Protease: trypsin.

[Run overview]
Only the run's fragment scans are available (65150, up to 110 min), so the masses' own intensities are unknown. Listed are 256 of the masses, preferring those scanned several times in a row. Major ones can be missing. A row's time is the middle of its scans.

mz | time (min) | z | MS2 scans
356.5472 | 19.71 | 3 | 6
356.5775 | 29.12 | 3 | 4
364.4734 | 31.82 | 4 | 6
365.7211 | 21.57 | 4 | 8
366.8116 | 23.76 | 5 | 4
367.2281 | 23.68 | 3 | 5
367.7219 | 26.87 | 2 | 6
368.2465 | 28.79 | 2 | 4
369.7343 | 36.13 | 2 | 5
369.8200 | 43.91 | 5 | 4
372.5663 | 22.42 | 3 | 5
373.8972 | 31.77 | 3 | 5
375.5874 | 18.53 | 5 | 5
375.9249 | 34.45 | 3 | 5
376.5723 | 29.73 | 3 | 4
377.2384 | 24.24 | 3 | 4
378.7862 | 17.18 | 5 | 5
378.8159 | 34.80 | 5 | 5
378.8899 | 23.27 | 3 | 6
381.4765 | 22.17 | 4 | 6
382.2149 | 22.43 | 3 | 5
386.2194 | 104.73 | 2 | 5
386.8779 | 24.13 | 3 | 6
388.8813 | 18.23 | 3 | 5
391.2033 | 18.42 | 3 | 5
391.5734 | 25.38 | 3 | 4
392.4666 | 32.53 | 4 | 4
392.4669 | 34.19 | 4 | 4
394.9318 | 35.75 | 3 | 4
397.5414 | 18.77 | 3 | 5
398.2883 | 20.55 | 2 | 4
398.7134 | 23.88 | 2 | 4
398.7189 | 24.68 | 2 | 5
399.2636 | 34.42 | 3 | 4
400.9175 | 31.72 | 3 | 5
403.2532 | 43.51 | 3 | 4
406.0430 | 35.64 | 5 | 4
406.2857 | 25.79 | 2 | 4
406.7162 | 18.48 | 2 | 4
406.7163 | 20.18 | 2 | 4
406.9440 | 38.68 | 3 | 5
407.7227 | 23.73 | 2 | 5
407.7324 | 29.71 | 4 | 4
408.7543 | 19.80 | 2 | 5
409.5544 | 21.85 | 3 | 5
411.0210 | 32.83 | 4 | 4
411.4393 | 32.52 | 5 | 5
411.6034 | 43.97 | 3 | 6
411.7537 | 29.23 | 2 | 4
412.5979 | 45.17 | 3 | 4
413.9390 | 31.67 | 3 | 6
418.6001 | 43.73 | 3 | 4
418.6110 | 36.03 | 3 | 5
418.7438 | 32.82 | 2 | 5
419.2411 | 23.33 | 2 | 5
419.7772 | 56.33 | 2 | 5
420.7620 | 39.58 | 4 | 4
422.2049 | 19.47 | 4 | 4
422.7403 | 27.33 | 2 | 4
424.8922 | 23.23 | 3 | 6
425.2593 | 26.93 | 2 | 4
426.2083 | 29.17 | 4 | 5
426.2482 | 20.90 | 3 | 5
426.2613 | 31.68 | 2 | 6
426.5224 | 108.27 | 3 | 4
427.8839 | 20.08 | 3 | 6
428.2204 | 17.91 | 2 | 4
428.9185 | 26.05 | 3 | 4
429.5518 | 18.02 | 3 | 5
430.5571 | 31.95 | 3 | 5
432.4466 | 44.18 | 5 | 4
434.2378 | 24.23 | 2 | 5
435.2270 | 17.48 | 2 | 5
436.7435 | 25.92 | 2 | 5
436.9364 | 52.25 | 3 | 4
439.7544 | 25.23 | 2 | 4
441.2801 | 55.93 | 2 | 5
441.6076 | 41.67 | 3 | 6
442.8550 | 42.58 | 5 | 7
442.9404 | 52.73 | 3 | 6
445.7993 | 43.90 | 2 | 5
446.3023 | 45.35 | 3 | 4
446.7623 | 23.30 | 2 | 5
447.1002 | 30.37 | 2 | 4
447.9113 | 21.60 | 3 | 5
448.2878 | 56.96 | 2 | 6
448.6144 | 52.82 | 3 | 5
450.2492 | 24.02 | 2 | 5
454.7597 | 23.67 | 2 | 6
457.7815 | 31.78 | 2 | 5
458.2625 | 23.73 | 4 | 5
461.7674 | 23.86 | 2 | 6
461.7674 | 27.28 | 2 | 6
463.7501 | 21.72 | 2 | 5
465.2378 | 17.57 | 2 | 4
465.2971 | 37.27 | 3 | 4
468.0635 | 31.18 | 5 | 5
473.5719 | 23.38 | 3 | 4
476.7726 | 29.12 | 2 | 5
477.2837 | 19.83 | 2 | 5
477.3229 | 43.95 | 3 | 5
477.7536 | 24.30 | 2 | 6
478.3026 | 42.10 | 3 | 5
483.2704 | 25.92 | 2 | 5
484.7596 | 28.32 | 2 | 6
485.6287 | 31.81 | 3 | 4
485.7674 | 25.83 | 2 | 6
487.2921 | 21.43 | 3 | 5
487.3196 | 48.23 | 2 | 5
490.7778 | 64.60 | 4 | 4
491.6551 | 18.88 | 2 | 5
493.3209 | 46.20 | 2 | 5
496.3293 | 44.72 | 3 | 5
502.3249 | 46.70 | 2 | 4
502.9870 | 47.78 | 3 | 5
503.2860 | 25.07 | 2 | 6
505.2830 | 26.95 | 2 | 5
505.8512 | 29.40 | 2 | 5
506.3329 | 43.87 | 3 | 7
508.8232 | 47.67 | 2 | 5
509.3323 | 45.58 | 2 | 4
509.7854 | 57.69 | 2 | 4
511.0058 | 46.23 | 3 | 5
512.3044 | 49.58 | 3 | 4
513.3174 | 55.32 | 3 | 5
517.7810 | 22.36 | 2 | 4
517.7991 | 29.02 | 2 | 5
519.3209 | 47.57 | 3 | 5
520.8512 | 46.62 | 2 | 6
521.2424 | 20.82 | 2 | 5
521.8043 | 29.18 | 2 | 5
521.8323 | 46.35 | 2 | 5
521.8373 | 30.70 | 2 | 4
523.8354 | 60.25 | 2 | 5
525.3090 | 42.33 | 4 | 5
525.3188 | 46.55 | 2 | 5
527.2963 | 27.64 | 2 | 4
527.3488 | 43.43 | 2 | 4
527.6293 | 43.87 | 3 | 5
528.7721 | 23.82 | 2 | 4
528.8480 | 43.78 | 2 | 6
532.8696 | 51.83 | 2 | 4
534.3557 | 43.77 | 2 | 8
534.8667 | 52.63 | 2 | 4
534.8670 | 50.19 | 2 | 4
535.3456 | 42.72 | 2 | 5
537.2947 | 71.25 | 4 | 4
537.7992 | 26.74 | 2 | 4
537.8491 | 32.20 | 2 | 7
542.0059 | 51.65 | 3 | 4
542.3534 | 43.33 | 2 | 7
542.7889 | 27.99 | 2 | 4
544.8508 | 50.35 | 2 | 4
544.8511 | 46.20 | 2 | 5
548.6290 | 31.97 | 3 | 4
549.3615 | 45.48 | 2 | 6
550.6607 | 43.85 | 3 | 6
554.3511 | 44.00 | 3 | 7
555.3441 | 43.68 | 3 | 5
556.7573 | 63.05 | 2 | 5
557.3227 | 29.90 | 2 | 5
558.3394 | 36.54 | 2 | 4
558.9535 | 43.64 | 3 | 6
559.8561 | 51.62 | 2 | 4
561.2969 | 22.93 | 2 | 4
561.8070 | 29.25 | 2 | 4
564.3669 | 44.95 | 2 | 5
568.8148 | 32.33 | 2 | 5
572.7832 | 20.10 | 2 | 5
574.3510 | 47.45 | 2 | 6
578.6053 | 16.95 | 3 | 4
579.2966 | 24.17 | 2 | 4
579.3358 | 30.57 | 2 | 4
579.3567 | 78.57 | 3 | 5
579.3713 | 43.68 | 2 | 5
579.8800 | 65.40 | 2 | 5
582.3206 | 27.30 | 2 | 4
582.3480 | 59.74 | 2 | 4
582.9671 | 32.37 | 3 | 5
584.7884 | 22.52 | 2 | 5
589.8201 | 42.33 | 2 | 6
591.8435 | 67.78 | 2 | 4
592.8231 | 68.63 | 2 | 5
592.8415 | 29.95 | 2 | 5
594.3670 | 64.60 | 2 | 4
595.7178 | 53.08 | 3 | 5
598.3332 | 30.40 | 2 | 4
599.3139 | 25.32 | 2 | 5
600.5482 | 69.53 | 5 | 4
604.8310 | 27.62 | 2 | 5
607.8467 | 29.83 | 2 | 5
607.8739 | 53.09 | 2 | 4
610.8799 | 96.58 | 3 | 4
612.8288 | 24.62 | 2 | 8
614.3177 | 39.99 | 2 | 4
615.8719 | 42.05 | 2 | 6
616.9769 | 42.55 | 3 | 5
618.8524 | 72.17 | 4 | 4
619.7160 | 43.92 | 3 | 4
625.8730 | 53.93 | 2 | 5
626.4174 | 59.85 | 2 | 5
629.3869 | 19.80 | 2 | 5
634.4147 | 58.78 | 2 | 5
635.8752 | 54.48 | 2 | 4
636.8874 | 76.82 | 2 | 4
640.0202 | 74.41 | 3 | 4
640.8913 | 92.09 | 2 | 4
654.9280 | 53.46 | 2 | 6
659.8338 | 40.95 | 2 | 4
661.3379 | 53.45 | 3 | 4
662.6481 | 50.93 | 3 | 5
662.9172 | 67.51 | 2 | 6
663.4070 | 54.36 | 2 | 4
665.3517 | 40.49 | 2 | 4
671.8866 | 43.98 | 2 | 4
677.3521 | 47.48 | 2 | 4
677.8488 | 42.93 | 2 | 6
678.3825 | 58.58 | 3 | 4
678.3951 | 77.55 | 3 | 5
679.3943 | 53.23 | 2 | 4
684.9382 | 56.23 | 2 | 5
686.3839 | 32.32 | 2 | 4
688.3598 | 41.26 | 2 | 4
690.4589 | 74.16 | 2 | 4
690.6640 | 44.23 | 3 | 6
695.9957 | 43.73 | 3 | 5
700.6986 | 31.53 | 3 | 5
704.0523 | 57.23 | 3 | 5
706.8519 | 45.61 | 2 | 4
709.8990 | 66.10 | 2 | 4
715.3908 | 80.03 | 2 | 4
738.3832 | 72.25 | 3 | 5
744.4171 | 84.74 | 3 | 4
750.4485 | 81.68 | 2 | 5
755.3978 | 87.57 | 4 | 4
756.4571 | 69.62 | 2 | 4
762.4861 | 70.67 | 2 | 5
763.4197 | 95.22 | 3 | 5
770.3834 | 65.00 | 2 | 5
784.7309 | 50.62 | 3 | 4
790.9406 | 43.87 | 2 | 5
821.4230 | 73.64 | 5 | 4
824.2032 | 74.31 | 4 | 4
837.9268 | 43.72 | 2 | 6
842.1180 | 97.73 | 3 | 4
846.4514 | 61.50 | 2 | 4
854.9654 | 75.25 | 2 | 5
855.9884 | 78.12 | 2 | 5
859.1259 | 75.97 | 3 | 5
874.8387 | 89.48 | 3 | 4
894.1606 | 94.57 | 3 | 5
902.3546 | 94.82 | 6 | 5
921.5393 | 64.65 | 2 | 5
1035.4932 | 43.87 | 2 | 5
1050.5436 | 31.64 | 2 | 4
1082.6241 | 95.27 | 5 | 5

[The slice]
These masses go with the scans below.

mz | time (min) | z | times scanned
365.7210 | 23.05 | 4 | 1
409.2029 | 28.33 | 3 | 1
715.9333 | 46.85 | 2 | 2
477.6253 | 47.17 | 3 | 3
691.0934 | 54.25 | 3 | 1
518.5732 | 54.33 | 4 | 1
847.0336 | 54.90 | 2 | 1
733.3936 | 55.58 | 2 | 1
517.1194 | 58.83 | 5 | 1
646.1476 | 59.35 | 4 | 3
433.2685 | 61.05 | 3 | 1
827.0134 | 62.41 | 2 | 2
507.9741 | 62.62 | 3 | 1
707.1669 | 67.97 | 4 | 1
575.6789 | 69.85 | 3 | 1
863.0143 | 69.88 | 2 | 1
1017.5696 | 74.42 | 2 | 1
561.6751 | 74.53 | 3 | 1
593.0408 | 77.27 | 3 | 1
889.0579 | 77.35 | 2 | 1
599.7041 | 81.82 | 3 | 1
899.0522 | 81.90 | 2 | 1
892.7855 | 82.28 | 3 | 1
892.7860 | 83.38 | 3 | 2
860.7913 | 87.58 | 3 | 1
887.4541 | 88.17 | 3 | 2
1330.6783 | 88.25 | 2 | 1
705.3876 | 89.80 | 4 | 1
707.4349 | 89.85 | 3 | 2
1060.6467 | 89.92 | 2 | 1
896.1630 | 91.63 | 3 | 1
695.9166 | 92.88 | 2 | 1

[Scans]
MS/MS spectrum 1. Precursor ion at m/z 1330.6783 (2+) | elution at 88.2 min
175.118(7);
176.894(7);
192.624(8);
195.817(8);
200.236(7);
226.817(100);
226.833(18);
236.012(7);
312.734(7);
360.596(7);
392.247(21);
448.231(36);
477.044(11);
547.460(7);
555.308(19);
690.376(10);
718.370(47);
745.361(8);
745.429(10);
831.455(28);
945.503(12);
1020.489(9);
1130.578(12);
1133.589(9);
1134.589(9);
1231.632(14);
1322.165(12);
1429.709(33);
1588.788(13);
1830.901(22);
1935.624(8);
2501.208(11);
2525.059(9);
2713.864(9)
Assignments: 175.12 = y(1), 392.25 = b(1), 448.23 = y(4), 555.31 = b(2), 690.38 = a(3), 718.37 = b(3), 831.46 = b(4), 945.50 = b(5), 1020.49 = y(10), 1130.58 = b(7), 1133.59 = y(11), 1134.59 = y(11) iso1, 1231.63 = b(8), 1322.17 = parent-NH3++, 1429.71 = y(14)
Leading candidate: [+304.2071]-SYYINQGTPAQLGGMLVDMAAR (high)

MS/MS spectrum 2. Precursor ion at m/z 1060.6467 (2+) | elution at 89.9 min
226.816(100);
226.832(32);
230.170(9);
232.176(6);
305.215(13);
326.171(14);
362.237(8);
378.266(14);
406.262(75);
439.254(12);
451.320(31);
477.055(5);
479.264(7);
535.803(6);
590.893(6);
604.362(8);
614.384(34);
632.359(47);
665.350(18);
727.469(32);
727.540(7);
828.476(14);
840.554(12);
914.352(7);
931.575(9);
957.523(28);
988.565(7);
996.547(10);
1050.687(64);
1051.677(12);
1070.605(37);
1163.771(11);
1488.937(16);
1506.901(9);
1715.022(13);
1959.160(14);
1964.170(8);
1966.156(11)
Assignments: 305.22 = cleaved tag, 326.17 = int. EPV, 378.27 = a(1), 406.26 = b(1), 439.25 = int. PVEL, 451.32 = y(1), 604.36 = a(3), 614.38 = y(2), 632.36 = b(3), 665.35 = int. PEPVEL, 727.47 = y(3), 828.48 = b(5), 840.55 = y(4), 957.52 = b(6), 1050.69 = y(6), 1070.61 = b(7), 1163.77 = y(7), 1488.94 = y(10), 1506.90 = b(11), 1715.02 = y(12)
Leading candidate: [+304.2071]-TPEPVELPLILYK[+304.2071] (high)

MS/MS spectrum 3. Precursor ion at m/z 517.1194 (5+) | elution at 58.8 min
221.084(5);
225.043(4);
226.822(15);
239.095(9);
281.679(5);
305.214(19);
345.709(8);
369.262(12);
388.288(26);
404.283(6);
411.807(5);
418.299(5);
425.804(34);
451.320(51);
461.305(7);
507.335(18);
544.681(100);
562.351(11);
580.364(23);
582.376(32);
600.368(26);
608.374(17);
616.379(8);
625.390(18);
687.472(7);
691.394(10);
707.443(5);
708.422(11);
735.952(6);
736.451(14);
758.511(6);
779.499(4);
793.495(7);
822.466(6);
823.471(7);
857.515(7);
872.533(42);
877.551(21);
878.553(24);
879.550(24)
Assignments: 281.68 = y(2)-H2O++, 305.21 = cleaved tag, 345.71 = y(3)-H2O++, 369.26 = b(1)++, 425.80 = b(2)++, 451.32 = y(1), 507.34 = b(3)++, 544.68 = b(6)+++, 562.35 = y(2)-H2O, 580.36 = y(2), 582.38 = b(7)+++, 600.37 = b(5)++, 625.39 = b(8)+++, 691.39 = y(3)-NH3, 708.42 = y(3)
Leading candidate: [+304.2071]-K[+304.2071]IYADK[+304.2071]LEQEK[+304.2071] (high)

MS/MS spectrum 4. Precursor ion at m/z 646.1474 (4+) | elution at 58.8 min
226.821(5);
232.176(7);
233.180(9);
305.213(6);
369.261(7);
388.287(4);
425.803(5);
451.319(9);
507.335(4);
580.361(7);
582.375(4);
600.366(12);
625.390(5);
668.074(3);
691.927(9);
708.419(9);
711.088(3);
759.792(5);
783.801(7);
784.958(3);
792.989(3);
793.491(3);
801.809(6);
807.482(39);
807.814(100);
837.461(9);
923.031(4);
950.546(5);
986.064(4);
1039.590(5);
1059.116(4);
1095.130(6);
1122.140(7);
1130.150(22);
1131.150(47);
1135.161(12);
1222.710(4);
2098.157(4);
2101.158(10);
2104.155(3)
Same neutral mass as scan 3, in a different charge state and at about the same time. The peaks in common include that scan's b(2)++, b(3)++, b(5)++, b(7)+++, b(8)+++, y(1), y(2) and y(3).
Assignments: 305.21 = cleaved tag, 369.26 = b(1)++, 425.80 = b(2)++, 451.32 = y(1), 507.34 = b(3)++, 580.36 = y(2), 582.38 = b(7)+++, 600.37 = b(5)++, 625.39 = b(8)+++, 668.07 = b(9)+++, 691.93 = y(6)++, 708.42 = y(3), 711.09 = b(10)+++, 784.96 = y(8)++, 837.46 = y(4), 923.03 = y(10)++, 950.55 = y(5)
Leading candidate: [+304.2071]-K[+304.2071]IYADK[+304.2071]LEQEK[+304.2071] (high)

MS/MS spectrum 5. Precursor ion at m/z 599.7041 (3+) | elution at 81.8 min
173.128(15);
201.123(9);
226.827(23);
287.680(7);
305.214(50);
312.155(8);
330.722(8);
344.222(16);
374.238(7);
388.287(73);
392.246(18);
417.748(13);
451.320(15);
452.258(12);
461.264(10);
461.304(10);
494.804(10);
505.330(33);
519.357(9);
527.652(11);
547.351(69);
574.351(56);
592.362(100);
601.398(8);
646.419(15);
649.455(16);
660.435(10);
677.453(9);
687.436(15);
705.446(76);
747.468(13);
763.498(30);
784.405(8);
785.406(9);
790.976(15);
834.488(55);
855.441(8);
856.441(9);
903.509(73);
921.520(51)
Assignments: 173.13 = int. IS-CO, 201.12 = int. IS, 305.21 = cleaved tag, 392.25 = b(1), 505.33 = b(2), 519.36 = int. NK[+304.2071]-CO, 547.35 = int. NK[+304.2071], 574.35 = b(3)-H2O, 592.36 = b(3), 646.42 = int. NK[+304.2071]V, 649.46 = y(3), 660.44 = int. INK[+304.2071], 677.45 = a(4), 687.44 = b(4)-H2O, 705.45 = b(4), 747.47 = int. SINK[+304.2071], 763.50 = y(4), 790.98 = b(9)++, 834.49 = b(5), 903.51 = b(6)-H2O, 921.52 = b(6)
Leading candidate: [+304.2071]-SISLESINK[+304.2071]VV (high)

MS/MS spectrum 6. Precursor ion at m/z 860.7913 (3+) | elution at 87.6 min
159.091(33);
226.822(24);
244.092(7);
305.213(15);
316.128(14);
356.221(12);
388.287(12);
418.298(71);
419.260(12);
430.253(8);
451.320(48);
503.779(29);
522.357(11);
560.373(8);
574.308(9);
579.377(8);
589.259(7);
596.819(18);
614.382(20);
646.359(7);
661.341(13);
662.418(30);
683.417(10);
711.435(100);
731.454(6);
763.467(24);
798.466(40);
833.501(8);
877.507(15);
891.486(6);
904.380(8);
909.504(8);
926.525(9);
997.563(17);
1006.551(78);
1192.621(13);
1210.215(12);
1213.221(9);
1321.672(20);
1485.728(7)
Assignments: 159.09 = immonium W, 244.09 = int. NE, 305.21 = cleaved tag, 316.13 = int. EW, 356.22 = y(3)++, 418.30 = b(1), 451.32 = y(1), 589.26 = int. PFTNE, 614.38 = y(2), 662.42 = b(3), 711.44 = y(3), 763.47 = b(4), 798.47 = y(4), 877.51 = b(5), 909.50 = y(5)-NH3, 926.53 = y(5), 997.56 = y(6), 1006.55 = b(6), 1192.62 = b(7), 1321.67 = b(8)
Leading candidate: [+304.2071]-LPFTNEWEYVAQSPYK[+304.2071] (high)

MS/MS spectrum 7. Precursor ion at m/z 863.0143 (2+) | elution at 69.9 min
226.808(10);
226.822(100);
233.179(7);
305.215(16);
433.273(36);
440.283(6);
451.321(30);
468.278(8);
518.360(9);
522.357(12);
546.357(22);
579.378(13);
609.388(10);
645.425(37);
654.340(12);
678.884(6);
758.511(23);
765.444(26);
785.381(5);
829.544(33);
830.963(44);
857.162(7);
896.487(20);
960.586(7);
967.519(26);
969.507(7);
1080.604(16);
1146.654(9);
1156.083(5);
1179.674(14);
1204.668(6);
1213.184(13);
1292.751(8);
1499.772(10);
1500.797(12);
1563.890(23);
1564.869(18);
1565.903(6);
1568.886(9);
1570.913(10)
Assignments: 305.22 = cleaved tag, 433.27 = b(1), 451.32 = y(1), 518.36 = a(2), 522.36 = y(2), 546.36 = b(2), 579.38 = y(3), 645.43 = b(3), 758.51 = b(4), 765.44 = y(5), 829.54 = b(5), 896.49 = y(6), 960.59 = b(6), 967.52 = y(7), 1080.60 = y(8), 1146.65 = b(8), 1179.67 = y(9), 1292.75 = y(10)
Leading candidate: [+304.2071]-QIVIAMGEGAK[+304.2071] (high)

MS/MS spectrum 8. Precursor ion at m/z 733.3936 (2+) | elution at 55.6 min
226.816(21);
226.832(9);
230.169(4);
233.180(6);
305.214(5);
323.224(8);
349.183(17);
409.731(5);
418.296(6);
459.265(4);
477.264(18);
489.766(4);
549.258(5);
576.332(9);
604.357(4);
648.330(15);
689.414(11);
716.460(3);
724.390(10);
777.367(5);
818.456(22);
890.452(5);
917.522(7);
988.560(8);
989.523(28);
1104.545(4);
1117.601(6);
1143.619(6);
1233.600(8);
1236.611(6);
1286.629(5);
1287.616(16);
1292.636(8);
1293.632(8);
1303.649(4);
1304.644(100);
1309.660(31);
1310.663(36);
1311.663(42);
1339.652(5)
Assignments: 305.21 = cleaved tag, 349.18 = y(3), 477.26 = b(2), 549.26 = y(5), 576.33 = b(3), 648.33 = y(6), 689.41 = b(4), 724.39 = parent-H2O++, 777.37 = y(7), 818.46 = b(5), 890.45 = y(8), 917.52 = b(6), 988.56 = b(7), 989.52 = y(9), 1104.55 = y(10), 1117.60 = b(8)
Leading candidate: [+304.2071]-GDVIQ[+0.9840]VAESSR (high)

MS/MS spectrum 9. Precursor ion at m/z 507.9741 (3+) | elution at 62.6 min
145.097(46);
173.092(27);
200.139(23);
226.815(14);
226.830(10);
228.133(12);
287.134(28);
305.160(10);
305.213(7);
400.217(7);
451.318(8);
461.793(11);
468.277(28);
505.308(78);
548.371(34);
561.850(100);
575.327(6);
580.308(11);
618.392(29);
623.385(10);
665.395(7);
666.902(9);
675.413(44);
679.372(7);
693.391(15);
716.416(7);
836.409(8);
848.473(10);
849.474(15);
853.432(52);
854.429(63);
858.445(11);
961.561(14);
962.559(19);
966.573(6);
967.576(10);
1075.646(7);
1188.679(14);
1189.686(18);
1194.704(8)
Assignments: 145.10 = a(2), 173.09 = b(2), 200.14 = int. NI-CO, 228.13 = int. NI, 287.13 = b(3), 305.21 = cleaved tag, 400.22 = b(4), 451.32 = y(1), 461.79 = y(5)++, 505.31 = y(6)++, 548.37 = y(2), 561.85 = y(7)++, 618.39 = y(8)++, 666.90 = y(9)-NH3++, 675.41 = y(9)++
Leading candidate: TANIISAFRPK[+304.2071] (high)

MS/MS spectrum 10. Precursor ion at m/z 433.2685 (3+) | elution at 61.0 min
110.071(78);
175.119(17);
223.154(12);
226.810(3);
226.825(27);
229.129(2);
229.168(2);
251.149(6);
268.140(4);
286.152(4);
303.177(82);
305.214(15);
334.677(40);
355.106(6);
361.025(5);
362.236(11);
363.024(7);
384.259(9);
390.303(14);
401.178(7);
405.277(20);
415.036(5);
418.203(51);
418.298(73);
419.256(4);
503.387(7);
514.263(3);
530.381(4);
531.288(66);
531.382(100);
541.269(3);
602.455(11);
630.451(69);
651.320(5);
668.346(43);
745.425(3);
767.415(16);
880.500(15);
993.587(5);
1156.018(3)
Assignments: 110.07 = immonium H, 175.12 = y(1), 223.15 = int. HI-CO, 229.13 = y(2)-NH3, 251.15 = int. HI, 286.15 = y(3)-NH3, 303.18 = y(3), 305.21 = cleaved tag, 334.68 = y(6)++, 384.26 = b(4)++, 390.30 = a(1), 401.18 = y(4)-NH3, 418.20 = y(4), 418.30 = b(1), 503.39 = a(2), 514.26 = y(5)-NH3, 531.29 = y(5), 531.38 = b(2), 602.46 = a(3), 630.45 = b(3), 651.32 = y(6)-NH3, 668.35 = y(6), 767.42 = y(7), 880.50 = y(8)
Leading candidate: [+304.2071]-LLVHIDGAR (high)

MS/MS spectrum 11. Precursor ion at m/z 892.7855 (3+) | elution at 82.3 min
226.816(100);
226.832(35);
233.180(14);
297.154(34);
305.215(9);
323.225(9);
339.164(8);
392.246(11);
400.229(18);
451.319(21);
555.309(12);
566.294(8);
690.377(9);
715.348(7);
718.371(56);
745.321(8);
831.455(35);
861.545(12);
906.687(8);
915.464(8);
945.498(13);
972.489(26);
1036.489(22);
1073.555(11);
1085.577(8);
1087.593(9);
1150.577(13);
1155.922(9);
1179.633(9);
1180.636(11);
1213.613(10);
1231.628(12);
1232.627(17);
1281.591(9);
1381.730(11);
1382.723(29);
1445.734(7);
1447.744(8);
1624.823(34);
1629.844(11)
Assignments: 297.15 = int. PAQ, 305.22 = cleaved tag, 392.25 = b(1), 400.23 = y(4)-CH4SO, 555.31 = b(2), 690.38 = a(3), 718.37 = b(3), 831.46 = b(4), 915.46 = y(9)-CH4SO, 945.50 = b(5), 972.49 = y(10)-CH4SO, 1036.49 = y(10), 1073.56 = b(6), 1085.58 = y(11)-CH4SO, 1213.61 = b(8)-H2O, 1231.63 = b(8), 1232.63 = b(8) iso1, 1381.73 = y(14)-CH4SO, 1445.73 = y(14)
Leading candidate: [+304.2071]-SYYINQGTPAQLGGMLVDM[+15.9949]AAR (low); [+304.2071]-SYYINQGTPAQLGGM[+15.9949]LVDMAAR (low)

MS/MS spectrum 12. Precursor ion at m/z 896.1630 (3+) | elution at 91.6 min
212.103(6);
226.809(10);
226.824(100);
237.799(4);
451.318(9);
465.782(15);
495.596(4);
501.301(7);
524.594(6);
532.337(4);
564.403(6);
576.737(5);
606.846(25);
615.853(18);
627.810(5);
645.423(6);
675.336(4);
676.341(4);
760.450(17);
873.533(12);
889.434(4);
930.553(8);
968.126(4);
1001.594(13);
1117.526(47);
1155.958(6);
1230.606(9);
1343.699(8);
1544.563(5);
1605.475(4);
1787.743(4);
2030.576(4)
Assignments: 532.34 = b(2), 645.42 = b(3), 675.34 = y(6), 760.45 = b(4), 873.53 = b(5), 889.43 = y(8), 930.55 = b(6), 1001.59 = b(7), 1117.53 = y(10), 1230.61 = y(11), 1343.70 = y(12)
Leading candidate: [+304.2071]-QVLDIGAQTLLIPMVDTAEQAR (high)

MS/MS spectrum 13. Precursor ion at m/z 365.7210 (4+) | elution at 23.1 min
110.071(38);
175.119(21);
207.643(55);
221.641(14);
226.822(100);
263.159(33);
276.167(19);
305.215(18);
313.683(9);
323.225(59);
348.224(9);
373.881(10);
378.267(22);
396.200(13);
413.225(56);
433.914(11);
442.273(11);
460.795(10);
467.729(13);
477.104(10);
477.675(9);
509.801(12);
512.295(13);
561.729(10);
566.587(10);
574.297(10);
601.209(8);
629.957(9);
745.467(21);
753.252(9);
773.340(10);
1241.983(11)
Assignments: -
Leading candidate: no peptide assigned

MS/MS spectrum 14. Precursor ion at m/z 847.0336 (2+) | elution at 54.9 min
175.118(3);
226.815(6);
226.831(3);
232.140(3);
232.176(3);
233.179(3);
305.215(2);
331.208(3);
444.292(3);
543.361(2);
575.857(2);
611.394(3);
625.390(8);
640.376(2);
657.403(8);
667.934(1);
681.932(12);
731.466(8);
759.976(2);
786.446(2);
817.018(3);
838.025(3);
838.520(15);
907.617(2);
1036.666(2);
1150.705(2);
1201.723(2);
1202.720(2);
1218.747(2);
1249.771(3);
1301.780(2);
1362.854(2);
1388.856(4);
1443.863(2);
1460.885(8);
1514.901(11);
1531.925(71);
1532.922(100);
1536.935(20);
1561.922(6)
Assignments: 175.12 = y(1), 232.14 = y(2), 305.22 = cleaved tag, 331.21 = y(3), 444.29 = y(4), 543.36 = y(5), 575.86 = b(5)++, 625.39 = b(6)++, 640.38 = y(6)-NH3, 657.40 = y(6), 681.93 = b(7)++, 731.47 = b(8)++, 759.98 = b(9)++, 786.45 = y(7), 838.03 = parent-H2O++, 838.52 = parent-NH3++, 907.62 = b(3), 1036.67 = b(4), 1150.71 = b(5), 1201.72 = y(8)-NH3, 1202.72 = y(8)-NH3 iso1, 1218.75 = y(8), 1249.77 = b(6), 1362.85 = b(7)
Leading candidate: [+304.2071]-GLK[+304.2071]ENVIVGR (high)

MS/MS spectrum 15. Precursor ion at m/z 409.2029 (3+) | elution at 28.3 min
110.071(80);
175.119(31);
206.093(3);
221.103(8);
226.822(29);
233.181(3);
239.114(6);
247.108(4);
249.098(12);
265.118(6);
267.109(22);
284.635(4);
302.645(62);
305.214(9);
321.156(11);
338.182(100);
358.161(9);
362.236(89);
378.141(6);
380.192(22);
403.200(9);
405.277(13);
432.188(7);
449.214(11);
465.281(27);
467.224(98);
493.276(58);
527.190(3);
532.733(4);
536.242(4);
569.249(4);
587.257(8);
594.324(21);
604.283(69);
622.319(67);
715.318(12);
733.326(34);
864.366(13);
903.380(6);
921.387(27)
Assignments: 110.07 = immonium H, 175.12 = y(1), 239.11 = int. EH-CO, 249.10 = int. EH-H2O, 267.11 = int. EH, 302.65 = y(4)++, 305.21 = cleaved tag, 321.16 = y(2)-NH3, 338.18 = y(2), 358.16 = y(5)-H2O++, 362.24 = b(1), 380.19 = b(4)++, 403.20 = parent-H2O+++, 449.21 = y(3)-H2O, 465.28 = a(2), 467.22 = y(3), 493.28 = b(2), 527.19 = int. MEHE, 587.26 = y(4)-NH3, 594.32 = a(3), 604.28 = y(4), 622.32 = b(3), 715.32 = y(5)-H2O, 733.33 = y(5), 864.37 = y(6)
Leading candidate: [+304.2071]-GMEHEYR (high)

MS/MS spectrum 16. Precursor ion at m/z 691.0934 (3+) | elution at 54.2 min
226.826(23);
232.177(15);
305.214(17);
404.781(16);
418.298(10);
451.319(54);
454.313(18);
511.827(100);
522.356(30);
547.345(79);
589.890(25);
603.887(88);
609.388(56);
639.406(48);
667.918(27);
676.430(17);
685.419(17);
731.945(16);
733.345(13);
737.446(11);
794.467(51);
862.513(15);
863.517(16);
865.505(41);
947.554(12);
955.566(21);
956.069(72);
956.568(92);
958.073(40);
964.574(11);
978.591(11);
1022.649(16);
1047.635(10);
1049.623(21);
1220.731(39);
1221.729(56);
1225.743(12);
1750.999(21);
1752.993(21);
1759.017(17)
Assignments: 305.21 = cleaved tag, 404.78 = b(2)++, 451.32 = y(1), 454.31 = b(3)++, 511.83 = b(4)++, 522.36 = y(2), 547.35 = b(5)++, 603.89 = b(6)++, 609.39 = y(3), 639.41 = b(7)++, 667.92 = b(8)++, 685.42 = parent-NH3+++, 731.95 = b(9)++, 737.45 = y(4), 794.47 = y(5), 865.51 = y(6), 978.59 = y(7), 1022.65 = b(4), 1049.62 = y(8)
Leading candidate: [+304.2071]-K[+304.2071]AVDALAGQSAK[+304.2071] (high)

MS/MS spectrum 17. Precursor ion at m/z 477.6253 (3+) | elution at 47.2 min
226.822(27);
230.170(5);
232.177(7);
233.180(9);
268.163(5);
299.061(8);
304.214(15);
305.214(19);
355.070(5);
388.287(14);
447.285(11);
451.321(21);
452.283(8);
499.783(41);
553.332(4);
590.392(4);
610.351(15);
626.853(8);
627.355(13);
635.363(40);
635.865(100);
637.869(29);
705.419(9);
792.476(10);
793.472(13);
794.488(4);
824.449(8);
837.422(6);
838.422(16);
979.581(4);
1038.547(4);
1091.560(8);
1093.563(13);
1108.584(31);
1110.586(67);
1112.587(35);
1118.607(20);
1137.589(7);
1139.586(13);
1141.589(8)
Assignments: 304.21 = y(2)++, 305.21 = cleaved tag, 451.32 = y(1), 452.28 = b(1), 553.33 = b(2), 590.39 = y(2)-NH3, 610.35 = b(3), 705.42 = y(3)-NH3, 824.45 = b(5), 979.58 = y(6)
Leading candidate: [+304.2071]-FTGVDRK[+304.2071] (fairly high)

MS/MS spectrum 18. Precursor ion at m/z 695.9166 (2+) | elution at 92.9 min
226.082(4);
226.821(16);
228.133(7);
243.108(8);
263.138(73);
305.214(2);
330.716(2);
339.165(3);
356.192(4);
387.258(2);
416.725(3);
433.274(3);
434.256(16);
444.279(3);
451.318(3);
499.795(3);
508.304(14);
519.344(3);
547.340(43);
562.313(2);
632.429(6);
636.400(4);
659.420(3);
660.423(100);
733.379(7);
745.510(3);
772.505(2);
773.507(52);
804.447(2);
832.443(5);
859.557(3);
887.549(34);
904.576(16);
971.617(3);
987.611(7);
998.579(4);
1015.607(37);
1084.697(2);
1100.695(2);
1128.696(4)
Assignments: 228.13 = int. LN, 243.11 = int. NQ, 263.14 = y(2), 305.21 = cleaved tag, 356.19 = int. LNQ, 434.26 = b(1), 519.34 = a(2), 547.34 = b(2), 632.43 = a(3), 660.42 = b(3), 745.51 = a(4), 773.51 = b(4), 859.56 = a(5), 887.55 = b(5), 987.61 = a(6), 998.58 = b(6)-NH3, 1015.61 = b(6), 1100.70 = a(7), 1128.70 = b(7)
Leading candidate: [+304.2071]-ELLLNQIPF (high)

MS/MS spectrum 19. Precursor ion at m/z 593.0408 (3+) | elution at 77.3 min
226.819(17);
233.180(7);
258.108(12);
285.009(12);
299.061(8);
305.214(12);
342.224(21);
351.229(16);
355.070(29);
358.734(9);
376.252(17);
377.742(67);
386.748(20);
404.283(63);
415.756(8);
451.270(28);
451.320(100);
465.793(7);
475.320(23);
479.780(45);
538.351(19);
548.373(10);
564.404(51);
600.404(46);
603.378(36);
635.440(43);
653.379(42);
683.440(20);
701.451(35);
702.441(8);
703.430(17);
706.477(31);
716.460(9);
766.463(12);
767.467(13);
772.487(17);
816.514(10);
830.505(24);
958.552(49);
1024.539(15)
Assignments: 258.11 = int. AEG, 305.21 = cleaved tag, 404.28 = b(1), 451.32 = y(1), 564.40 = y(2), 600.40 = b(3), 635.44 = y(3), 683.44 = b(4)-H2O, 701.45 = b(4), 706.48 = y(4), 772.49 = b(5), 958.55 = b(7)
Leading candidate: [+304.2071]-VPVTAEGLAAIK[+304.2071] (high)

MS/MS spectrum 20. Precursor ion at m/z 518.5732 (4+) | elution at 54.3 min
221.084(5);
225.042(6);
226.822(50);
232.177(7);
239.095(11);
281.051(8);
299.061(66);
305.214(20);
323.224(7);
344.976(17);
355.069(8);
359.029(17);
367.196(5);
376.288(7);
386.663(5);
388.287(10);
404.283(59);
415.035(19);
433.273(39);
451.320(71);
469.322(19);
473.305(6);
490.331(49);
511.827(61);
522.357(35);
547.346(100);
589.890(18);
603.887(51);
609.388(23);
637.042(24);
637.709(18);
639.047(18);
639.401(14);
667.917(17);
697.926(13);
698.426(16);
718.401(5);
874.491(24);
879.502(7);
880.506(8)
The same neutral mass as scan 16, at another charge and at about the same time. Recurring here: that scan's b(4)++, b(5)++, b(6)++, b(7)++, b(8)++, y(1), y(2) and y(3).
Assignments: 305.21 = cleaved tag, 451.32 = y(1), 511.83 = b(4)++, 522.36 = y(2), 547.35 = b(5)++, 603.89 = b(6)++, 609.39 = y(3), 639.40 = b(7)++, 667.92 = b(8)++
Leading candidate: [+304.2071]-K[+304.2071]AVDALAGQSAK[+304.2071] (high)

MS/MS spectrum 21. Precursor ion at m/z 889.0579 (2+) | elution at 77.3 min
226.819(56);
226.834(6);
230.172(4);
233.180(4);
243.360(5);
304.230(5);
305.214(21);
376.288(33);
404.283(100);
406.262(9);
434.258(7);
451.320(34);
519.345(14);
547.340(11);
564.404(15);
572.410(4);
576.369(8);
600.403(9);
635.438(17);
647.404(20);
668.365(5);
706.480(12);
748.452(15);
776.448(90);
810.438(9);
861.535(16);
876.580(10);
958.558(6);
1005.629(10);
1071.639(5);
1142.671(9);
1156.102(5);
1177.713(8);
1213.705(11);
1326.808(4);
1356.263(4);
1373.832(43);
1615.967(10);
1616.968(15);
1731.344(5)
Same neutral mass as scan 19, at another charge and at about the same time. Recurring here: scan 19's b(1), b(3), b(7), y(1), y(2), y(3) and y(4).
Assignments: 305.21 = cleaved tag, 376.29 = a(1), 404.28 = b(1), 451.32 = y(1), 564.40 = y(2), 572.41 = a(3), 600.40 = b(3), 635.44 = y(3), 706.48 = y(4), 876.58 = y(6), 958.56 = b(7), 1005.63 = y(7), 1071.64 = b(8), 1142.67 = b(9), 1177.71 = y(9), 1213.71 = b(10), 1326.81 = b(11), 1373.83 = y(11)
Leading candidate: [+304.2071]-VPVTAEGLAAIK[+304.2071] (high)

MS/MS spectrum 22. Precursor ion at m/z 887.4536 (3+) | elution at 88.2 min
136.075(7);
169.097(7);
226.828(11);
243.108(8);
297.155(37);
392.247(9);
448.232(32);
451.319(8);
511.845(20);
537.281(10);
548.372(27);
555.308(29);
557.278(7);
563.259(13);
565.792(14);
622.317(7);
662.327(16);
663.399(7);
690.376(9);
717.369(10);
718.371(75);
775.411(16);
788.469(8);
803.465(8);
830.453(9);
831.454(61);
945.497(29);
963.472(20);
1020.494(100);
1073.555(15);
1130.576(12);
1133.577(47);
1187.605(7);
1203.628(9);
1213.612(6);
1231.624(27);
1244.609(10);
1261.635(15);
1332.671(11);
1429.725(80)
The same neutral mass as scan 1, at another charge and at about the same time. Shared peaks include scan 1's b(4), b(5), b(7), b(8), y(4), y(10), y(11) and y(14).
Assignments: 136.08 = immonium Y, 169.10 = int. PA, 243.11 = int. NQ, 297.16 = int. PAQ, 392.25 = b(1), 448.23 = y(4), 555.31 = b(2), 563.26 = y(5), 622.32 = y(12)-H2O++, 662.33 = y(6), 690.38 = a(3), 718.37 = b(3), 775.41 = y(7), 803.47 = a(4), 831.45 = b(4), 945.50 = b(5), 963.47 = y(9), 1020.49 = y(10), 1073.56 = b(6), 1130.58 = b(7), 1133.58 = y(11), 1203.63 = a(8), 1213.61 = b(8)-H2O, 1231.62 = b(8), 1244.61 = y(12)-NH3, 1261.64 = y(12), 1332.67 = y(13), 1429.73 = y(14)
Leading candidate: [+304.2071]-SYYINQGTPAQLGGMLVDMAAR (high)

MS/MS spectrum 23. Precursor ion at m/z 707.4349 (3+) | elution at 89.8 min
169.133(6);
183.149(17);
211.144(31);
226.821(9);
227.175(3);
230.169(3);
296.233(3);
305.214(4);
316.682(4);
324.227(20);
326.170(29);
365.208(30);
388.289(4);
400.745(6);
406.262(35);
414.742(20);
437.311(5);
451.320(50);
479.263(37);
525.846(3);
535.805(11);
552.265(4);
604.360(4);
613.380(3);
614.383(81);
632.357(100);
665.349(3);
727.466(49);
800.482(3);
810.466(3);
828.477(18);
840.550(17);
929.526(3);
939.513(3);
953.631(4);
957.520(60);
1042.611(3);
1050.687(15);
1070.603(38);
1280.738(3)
The same neutral mass as scan 2, in a different charge state and at about the same time. The peaks in common include that scan's b(5), b(6), b(7), y(1), y(2), y(3), y(4) and y(6).
Assignments: 183.15 = int. LP-CO, 211.14 = int. LP, 227.18 = int. LI, 305.21 = cleaved tag, 324.23 = int. LPL, 326.17 = int. EPV, 406.26 = b(1), 437.31 = int. LPLI, 451.32 = y(1), 525.85 = y(6)++, 552.27 = int. PEPVE, 604.36 = a(3), 614.38 = y(2), 632.36 = b(3), 665.35 = int. PEPVEL, 727.47 = y(3), 800.48 = y(11)-H2O++, 810.47 = b(5)-H2O, 828.48 = b(5), 840.55 = y(4), 929.53 = a(6), 939.51 = b(6)-H2O, 953.63 = y(5), 957.52 = b(6), 1042.61 = a(7), 1050.69 = y(6), 1070.60 = b(7), 1280.74 = b(9)
Leading candidate: [+304.2071]-TPEPVELPLILYK[+304.2071] (high)

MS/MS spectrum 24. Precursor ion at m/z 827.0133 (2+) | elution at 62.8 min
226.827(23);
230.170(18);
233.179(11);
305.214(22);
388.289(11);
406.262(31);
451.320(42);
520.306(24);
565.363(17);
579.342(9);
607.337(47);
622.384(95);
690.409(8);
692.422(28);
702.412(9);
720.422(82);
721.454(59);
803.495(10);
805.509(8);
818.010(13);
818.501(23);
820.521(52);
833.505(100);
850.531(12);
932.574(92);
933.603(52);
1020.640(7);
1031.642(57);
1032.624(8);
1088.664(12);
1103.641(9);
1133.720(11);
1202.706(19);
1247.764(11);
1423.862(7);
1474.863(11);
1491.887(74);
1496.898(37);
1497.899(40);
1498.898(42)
Assignments: 305.21 = cleaved tag, 406.26 = b(1), 451.32 = y(1), 520.31 = b(2), 565.36 = y(2), 579.34 = a(3), 607.34 = b(3), 622.38 = y(3), 692.42 = a(4), 702.41 = b(4)-H2O, 720.42 = b(4), 721.45 = y(4), 803.50 = y(5)-NH3, 805.51 = a(5), 818.01 = parent-H2O++, 818.50 = parent-NH3++, 820.52 = y(5), 833.51 = b(5), 932.57 = b(6), 933.60 = y(6), 1031.64 = b(7), 1088.66 = b(8), 1133.72 = y(8), 1202.71 = b(9), 1247.76 = y(9)
Leading candidate: [+304.2071]-TNSIIVVGNK[+304.2071] (high)

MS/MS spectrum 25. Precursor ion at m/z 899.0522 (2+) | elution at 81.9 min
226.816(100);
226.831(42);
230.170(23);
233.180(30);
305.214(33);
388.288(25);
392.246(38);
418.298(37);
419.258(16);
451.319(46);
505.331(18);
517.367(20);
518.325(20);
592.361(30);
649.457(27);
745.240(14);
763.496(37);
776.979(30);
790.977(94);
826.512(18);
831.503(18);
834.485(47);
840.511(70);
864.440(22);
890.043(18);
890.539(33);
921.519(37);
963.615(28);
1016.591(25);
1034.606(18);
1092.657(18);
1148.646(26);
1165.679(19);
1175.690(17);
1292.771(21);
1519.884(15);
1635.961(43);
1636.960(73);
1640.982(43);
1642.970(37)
The same neutral mass as scan 5, at another charge and at about the same time. Shared peaks include that scan's b(1), b(2), b(3), b(5), b(6), b(9)++, y(3) and y(4).
Assignments: 305.21 = cleaved tag, 392.25 = b(1), 505.33 = b(2), 592.36 = b(3), 649.46 = y(3), 763.50 = y(4), 790.98 = b(9)++, 831.50 = b(10)-H2O++, 834.49 = b(5), 840.51 = b(10)++, 890.04 = parent-H2O++, 890.54 = parent-NH3++, 921.52 = b(6), 963.62 = y(6), 1016.59 = b(7)-H2O, 1034.61 = b(7), 1092.66 = y(7), 1148.65 = b(8), 1292.77 = y(9)
Leading candidate: [+304.2071]-SISLESINK[+304.2071]VV (high)

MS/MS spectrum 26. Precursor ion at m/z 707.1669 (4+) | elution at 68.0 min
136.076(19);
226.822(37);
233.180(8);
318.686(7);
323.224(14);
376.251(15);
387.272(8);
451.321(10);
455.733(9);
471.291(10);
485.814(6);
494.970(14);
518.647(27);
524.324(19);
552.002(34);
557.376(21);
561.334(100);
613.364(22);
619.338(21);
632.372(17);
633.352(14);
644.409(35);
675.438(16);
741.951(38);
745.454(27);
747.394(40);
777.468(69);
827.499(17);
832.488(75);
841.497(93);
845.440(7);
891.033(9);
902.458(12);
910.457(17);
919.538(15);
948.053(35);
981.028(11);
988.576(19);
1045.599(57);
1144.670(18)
Assignments: 387.27 = y(3), 471.29 = b(6)+++, 494.97 = b(7)+++, 518.65 = b(8)+++, 557.38 = y(5), 561.33 = b(9)+++, 613.36 = b(11)+++, 632.37 = b(12)+++, 644.41 = y(6), 741.95 = b(7)++, 745.45 = y(7), 777.47 = b(8)++, 832.49 = y(8), 841.50 = b(9)++, 891.03 = b(10)++, 919.54 = b(11)++, 948.05 = b(12)++, 988.58 = y(10), 1045.60 = y(11), 1144.67 = y(12)
Leading candidate: [+304.2071]-RK[+304.2071]EFIEAAQVGGVSTSGIVIR (high)

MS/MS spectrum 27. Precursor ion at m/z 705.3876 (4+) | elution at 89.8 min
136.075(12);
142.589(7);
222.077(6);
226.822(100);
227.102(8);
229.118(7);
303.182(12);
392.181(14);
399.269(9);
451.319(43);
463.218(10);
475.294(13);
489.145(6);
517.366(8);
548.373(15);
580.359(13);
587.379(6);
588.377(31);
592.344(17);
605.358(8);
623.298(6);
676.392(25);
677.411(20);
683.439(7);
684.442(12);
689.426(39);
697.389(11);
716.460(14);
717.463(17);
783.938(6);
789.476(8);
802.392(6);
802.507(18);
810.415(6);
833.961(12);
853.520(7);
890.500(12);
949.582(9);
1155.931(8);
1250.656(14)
Assignments: -
Leading candidate: no peptide assigned

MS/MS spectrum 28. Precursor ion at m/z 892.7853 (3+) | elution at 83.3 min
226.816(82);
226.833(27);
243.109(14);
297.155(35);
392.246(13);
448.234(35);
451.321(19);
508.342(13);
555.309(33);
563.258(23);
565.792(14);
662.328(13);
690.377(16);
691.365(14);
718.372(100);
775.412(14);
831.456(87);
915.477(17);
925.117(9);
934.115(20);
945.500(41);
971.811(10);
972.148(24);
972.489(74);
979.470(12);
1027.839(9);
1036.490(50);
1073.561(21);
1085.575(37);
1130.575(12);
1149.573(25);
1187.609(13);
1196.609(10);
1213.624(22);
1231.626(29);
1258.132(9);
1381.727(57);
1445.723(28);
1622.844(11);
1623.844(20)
Relative to scan 1, the neutral mass is about 15.99 Da heavier. Shared peaks include scan 1's b(1), b(2), b(3), b(4), b(5), b(7), b(8) and y(4). Shifted by that mass: that scan's y(10) to 1036.49, y(11) to 1149.57, y(14) to 1445.72.
Assignments: 243.11 = int. NQ, 297.16 = int. PAQ, 392.25 = b(1), 448.23 = y(4), 555.31 = b(2), 563.26 = y(5), 662.33 = y(6), 690.38 = a(3), 718.37 = b(3), 775.41 = y(7), 831.46 = b(4), 945.50 = b(5), 972.49 = y(10)-CH4SO, 979.47 = y(9), 1036.49 = y(10), 1073.56 = b(6), 1085.58 = y(11)-CH4SO, 1130.58 = b(7), 1149.57 = y(11), 1213.62 = b(8)-H2O, 1231.63 = b(8), 1381.73 = y(14)-CH4SO, 1445.72 = y(14), 1622.84 = b(12)-H2O, 1623.84 = b(12)-NH3
Leading candidate: [+304.2071]-SYYINQGTPAQLGGM[+15.9949]LVDMAAR (high)

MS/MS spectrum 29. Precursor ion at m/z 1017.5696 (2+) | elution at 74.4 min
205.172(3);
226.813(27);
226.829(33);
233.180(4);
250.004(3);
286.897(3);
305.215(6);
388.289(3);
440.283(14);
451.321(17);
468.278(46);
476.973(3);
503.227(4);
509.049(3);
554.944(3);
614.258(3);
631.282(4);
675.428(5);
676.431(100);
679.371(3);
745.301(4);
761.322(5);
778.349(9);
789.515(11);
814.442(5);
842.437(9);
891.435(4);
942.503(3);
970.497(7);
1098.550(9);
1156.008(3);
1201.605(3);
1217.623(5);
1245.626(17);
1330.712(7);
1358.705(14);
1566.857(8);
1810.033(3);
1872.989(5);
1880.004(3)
Assignments: 305.22 = cleaved tag, 440.28 = a(1), 451.32 = y(1), 468.28 = b(1), 503.23 = int. PNYQ, 631.28 = int. PNYQQ, 676.43 = y(3), 679.37 = b(3), 778.35 = int. PNYQQF, 789.52 = y(4), 814.44 = a(4), 842.44 = b(4), 942.50 = a(5), 970.50 = b(5), 1098.55 = b(6), 1217.62 = a(7), 1245.63 = b(7), 1330.71 = a(8), 1358.71 = b(8), 1566.86 = y(10)
Leading candidate: [+304.2071]-YPNYQQFIPQK[+304.2071] (high)

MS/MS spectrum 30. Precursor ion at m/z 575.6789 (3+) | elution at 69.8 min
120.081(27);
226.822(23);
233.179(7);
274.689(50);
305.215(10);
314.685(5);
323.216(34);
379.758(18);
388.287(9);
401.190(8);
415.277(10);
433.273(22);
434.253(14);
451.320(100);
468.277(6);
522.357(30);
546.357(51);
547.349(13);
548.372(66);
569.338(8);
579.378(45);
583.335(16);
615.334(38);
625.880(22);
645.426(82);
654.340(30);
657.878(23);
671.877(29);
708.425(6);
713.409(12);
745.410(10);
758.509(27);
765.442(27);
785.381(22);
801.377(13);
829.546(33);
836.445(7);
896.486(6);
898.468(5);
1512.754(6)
Same neutral mass as scan 7, at another charge and at about the same time. The peaks in common include scan 7's b(3), b(4), b(5), y(1), y(2), y(3), y(5) and y(6).
Assignments: 305.22 = cleaved tag, 433.27 = b(1), 451.32 = y(1), 522.36 = y(2), 546.36 = b(2), 579.38 = y(3), 645.43 = b(3), 708.43 = y(4), 758.51 = b(4), 765.44 = y(5), 829.55 = b(5), 896.49 = y(6)
Leading candidate: [+304.2071]-QIVIAMGEGAK[+304.2071] (high)

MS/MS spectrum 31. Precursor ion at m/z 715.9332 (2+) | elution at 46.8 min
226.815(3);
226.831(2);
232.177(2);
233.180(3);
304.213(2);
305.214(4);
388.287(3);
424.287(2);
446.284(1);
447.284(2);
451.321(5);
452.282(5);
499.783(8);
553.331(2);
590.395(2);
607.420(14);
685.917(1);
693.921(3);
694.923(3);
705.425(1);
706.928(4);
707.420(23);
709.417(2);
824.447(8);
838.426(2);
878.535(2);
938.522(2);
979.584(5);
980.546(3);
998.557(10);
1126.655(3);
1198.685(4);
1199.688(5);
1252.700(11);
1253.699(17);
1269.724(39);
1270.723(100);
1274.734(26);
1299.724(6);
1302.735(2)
The same neutral mass as scan 17, in a different charge state and at about the same time. The peaks in common include scan 17's b(1), b(2), b(5), y(1) and y(6).
Assignments: 305.21 = cleaved tag, 424.29 = a(1), 451.32 = y(1), 452.28 = b(1), 553.33 = b(2), 590.40 = y(2)-NH3, 607.42 = y(2), 705.43 = y(3)-NH3, 706.93 = parent-H2O++, 707.42 = parent-NH3++, 709.42 = b(4), 824.45 = b(5), 878.54 = y(5), 979.58 = y(6), 980.55 = b(6)
Leading candidate: [+304.2071]-FTGVDRK[+304.2071] (high)

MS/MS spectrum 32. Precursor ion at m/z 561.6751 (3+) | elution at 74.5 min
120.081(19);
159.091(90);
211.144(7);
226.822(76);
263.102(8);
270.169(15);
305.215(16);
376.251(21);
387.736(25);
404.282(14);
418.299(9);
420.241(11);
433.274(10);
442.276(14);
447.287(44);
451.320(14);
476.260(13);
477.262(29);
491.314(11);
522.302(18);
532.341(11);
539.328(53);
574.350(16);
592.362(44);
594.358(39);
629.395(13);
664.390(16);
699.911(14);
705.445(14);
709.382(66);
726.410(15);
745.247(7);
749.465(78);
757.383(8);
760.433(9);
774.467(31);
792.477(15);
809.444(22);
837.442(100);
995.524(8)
Assignments: 270.17 = y(5)++, 305.22 = cleaved tag, 404.28 = b(1), 442.28 = y(4), 491.31 = b(2), 522.30 = y(5)-NH3, 539.33 = y(5), 574.35 = b(3)-H2O, 592.36 = b(3), 705.45 = b(4), 749.47 = y(7), 774.47 = b(5)-H2O, 792.48 = b(5)
Leading candidate: [+304.2071]-VSTLSAAPLPPGLR (high)

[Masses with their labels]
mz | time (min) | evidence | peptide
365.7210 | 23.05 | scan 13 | unknown
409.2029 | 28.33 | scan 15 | [+304.2071]-GMEHEYR
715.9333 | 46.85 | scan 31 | [+304.2071]-FTGVDRK[+304.2071]
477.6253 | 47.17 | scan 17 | [+304.2071]-FTGVDRK[+304.2071]
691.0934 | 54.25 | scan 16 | [+304.2071]-K[+304.2071]AVDALAGQSAK[+304.2071]
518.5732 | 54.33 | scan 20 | [+304.2071]-K[+304.2071]AVDALAGQSAK[+304.2071]
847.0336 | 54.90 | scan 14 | [+304.2071]-GLK[+304.2071]ENVIVGR
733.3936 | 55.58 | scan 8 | [+304.2071]-GDVIQ[+0.9840]VAESSR
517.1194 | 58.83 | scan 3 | [+304.2071]-K[+304.2071]IYADK[+304.2071]LEQEK[+304.2071]
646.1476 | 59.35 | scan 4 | [+304.2071]-K[+304.2071]IYADK[+304.2071]LEQEK[+304.2071]
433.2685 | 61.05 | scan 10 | [+304.2071]-LLVHIDGAR
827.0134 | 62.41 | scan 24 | [+304.2071]-TNSIIVVGNK[+304.2071]
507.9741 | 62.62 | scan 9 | TANIISAFRPK[+304.2071]
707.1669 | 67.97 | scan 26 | [+304.2071]-RK[+304.2071]EFIEAAQVGGVSTSGIVIR
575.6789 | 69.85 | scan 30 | [+304.2071]-QIVIAMGEGAK[+304.2071]
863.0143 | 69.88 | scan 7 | [+304.2071]-QIVIAMGEGAK[+304.2071]
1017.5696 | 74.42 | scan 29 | [+304.2071]-YPNYQQFIPQK[+304.2071]
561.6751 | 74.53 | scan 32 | [+304.2071]-VSTLSAAPLPPGLR
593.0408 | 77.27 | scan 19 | [+304.2071]-VPVTAEGLAAIK[+304.2071]
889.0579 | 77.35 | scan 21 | [+304.2071]-VPVTAEGLAAIK[+304.2071]
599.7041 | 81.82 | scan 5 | [+304.2071]-SISLESINK[+304.2071]VV
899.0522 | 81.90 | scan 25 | [+304.2071]-SISLESINK[+304.2071]VV
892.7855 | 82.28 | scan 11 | [+304.2071]-SYYINQGTPAQLGGMLVDM[+15.9949]AAR (site uncertain)
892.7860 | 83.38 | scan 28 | [+304.2071]-SYYINQGTPAQLGGM[+15.9949]LVDMAAR
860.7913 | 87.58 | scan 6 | [+304.2071]-LPFTNEWEYVAQSPYK[+304.2071]
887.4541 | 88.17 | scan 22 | [+304.2071]-SYYINQGTPAQLGGMLVDMAAR
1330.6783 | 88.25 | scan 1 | [+304.2071]-SYYINQGTPAQLGGMLVDMAAR
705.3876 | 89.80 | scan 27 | unknown
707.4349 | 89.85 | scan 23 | [+304.2071]-TPEPVELPLILYK[+304.2071]
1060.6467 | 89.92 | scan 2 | [+304.2071]-TPEPVELPLILYK[+304.2071]
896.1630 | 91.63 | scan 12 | [+304.2071]-QVLDIGAQTLLIPMVDTAEQAR
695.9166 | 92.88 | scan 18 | [+304.2071]-ELLLNQIPF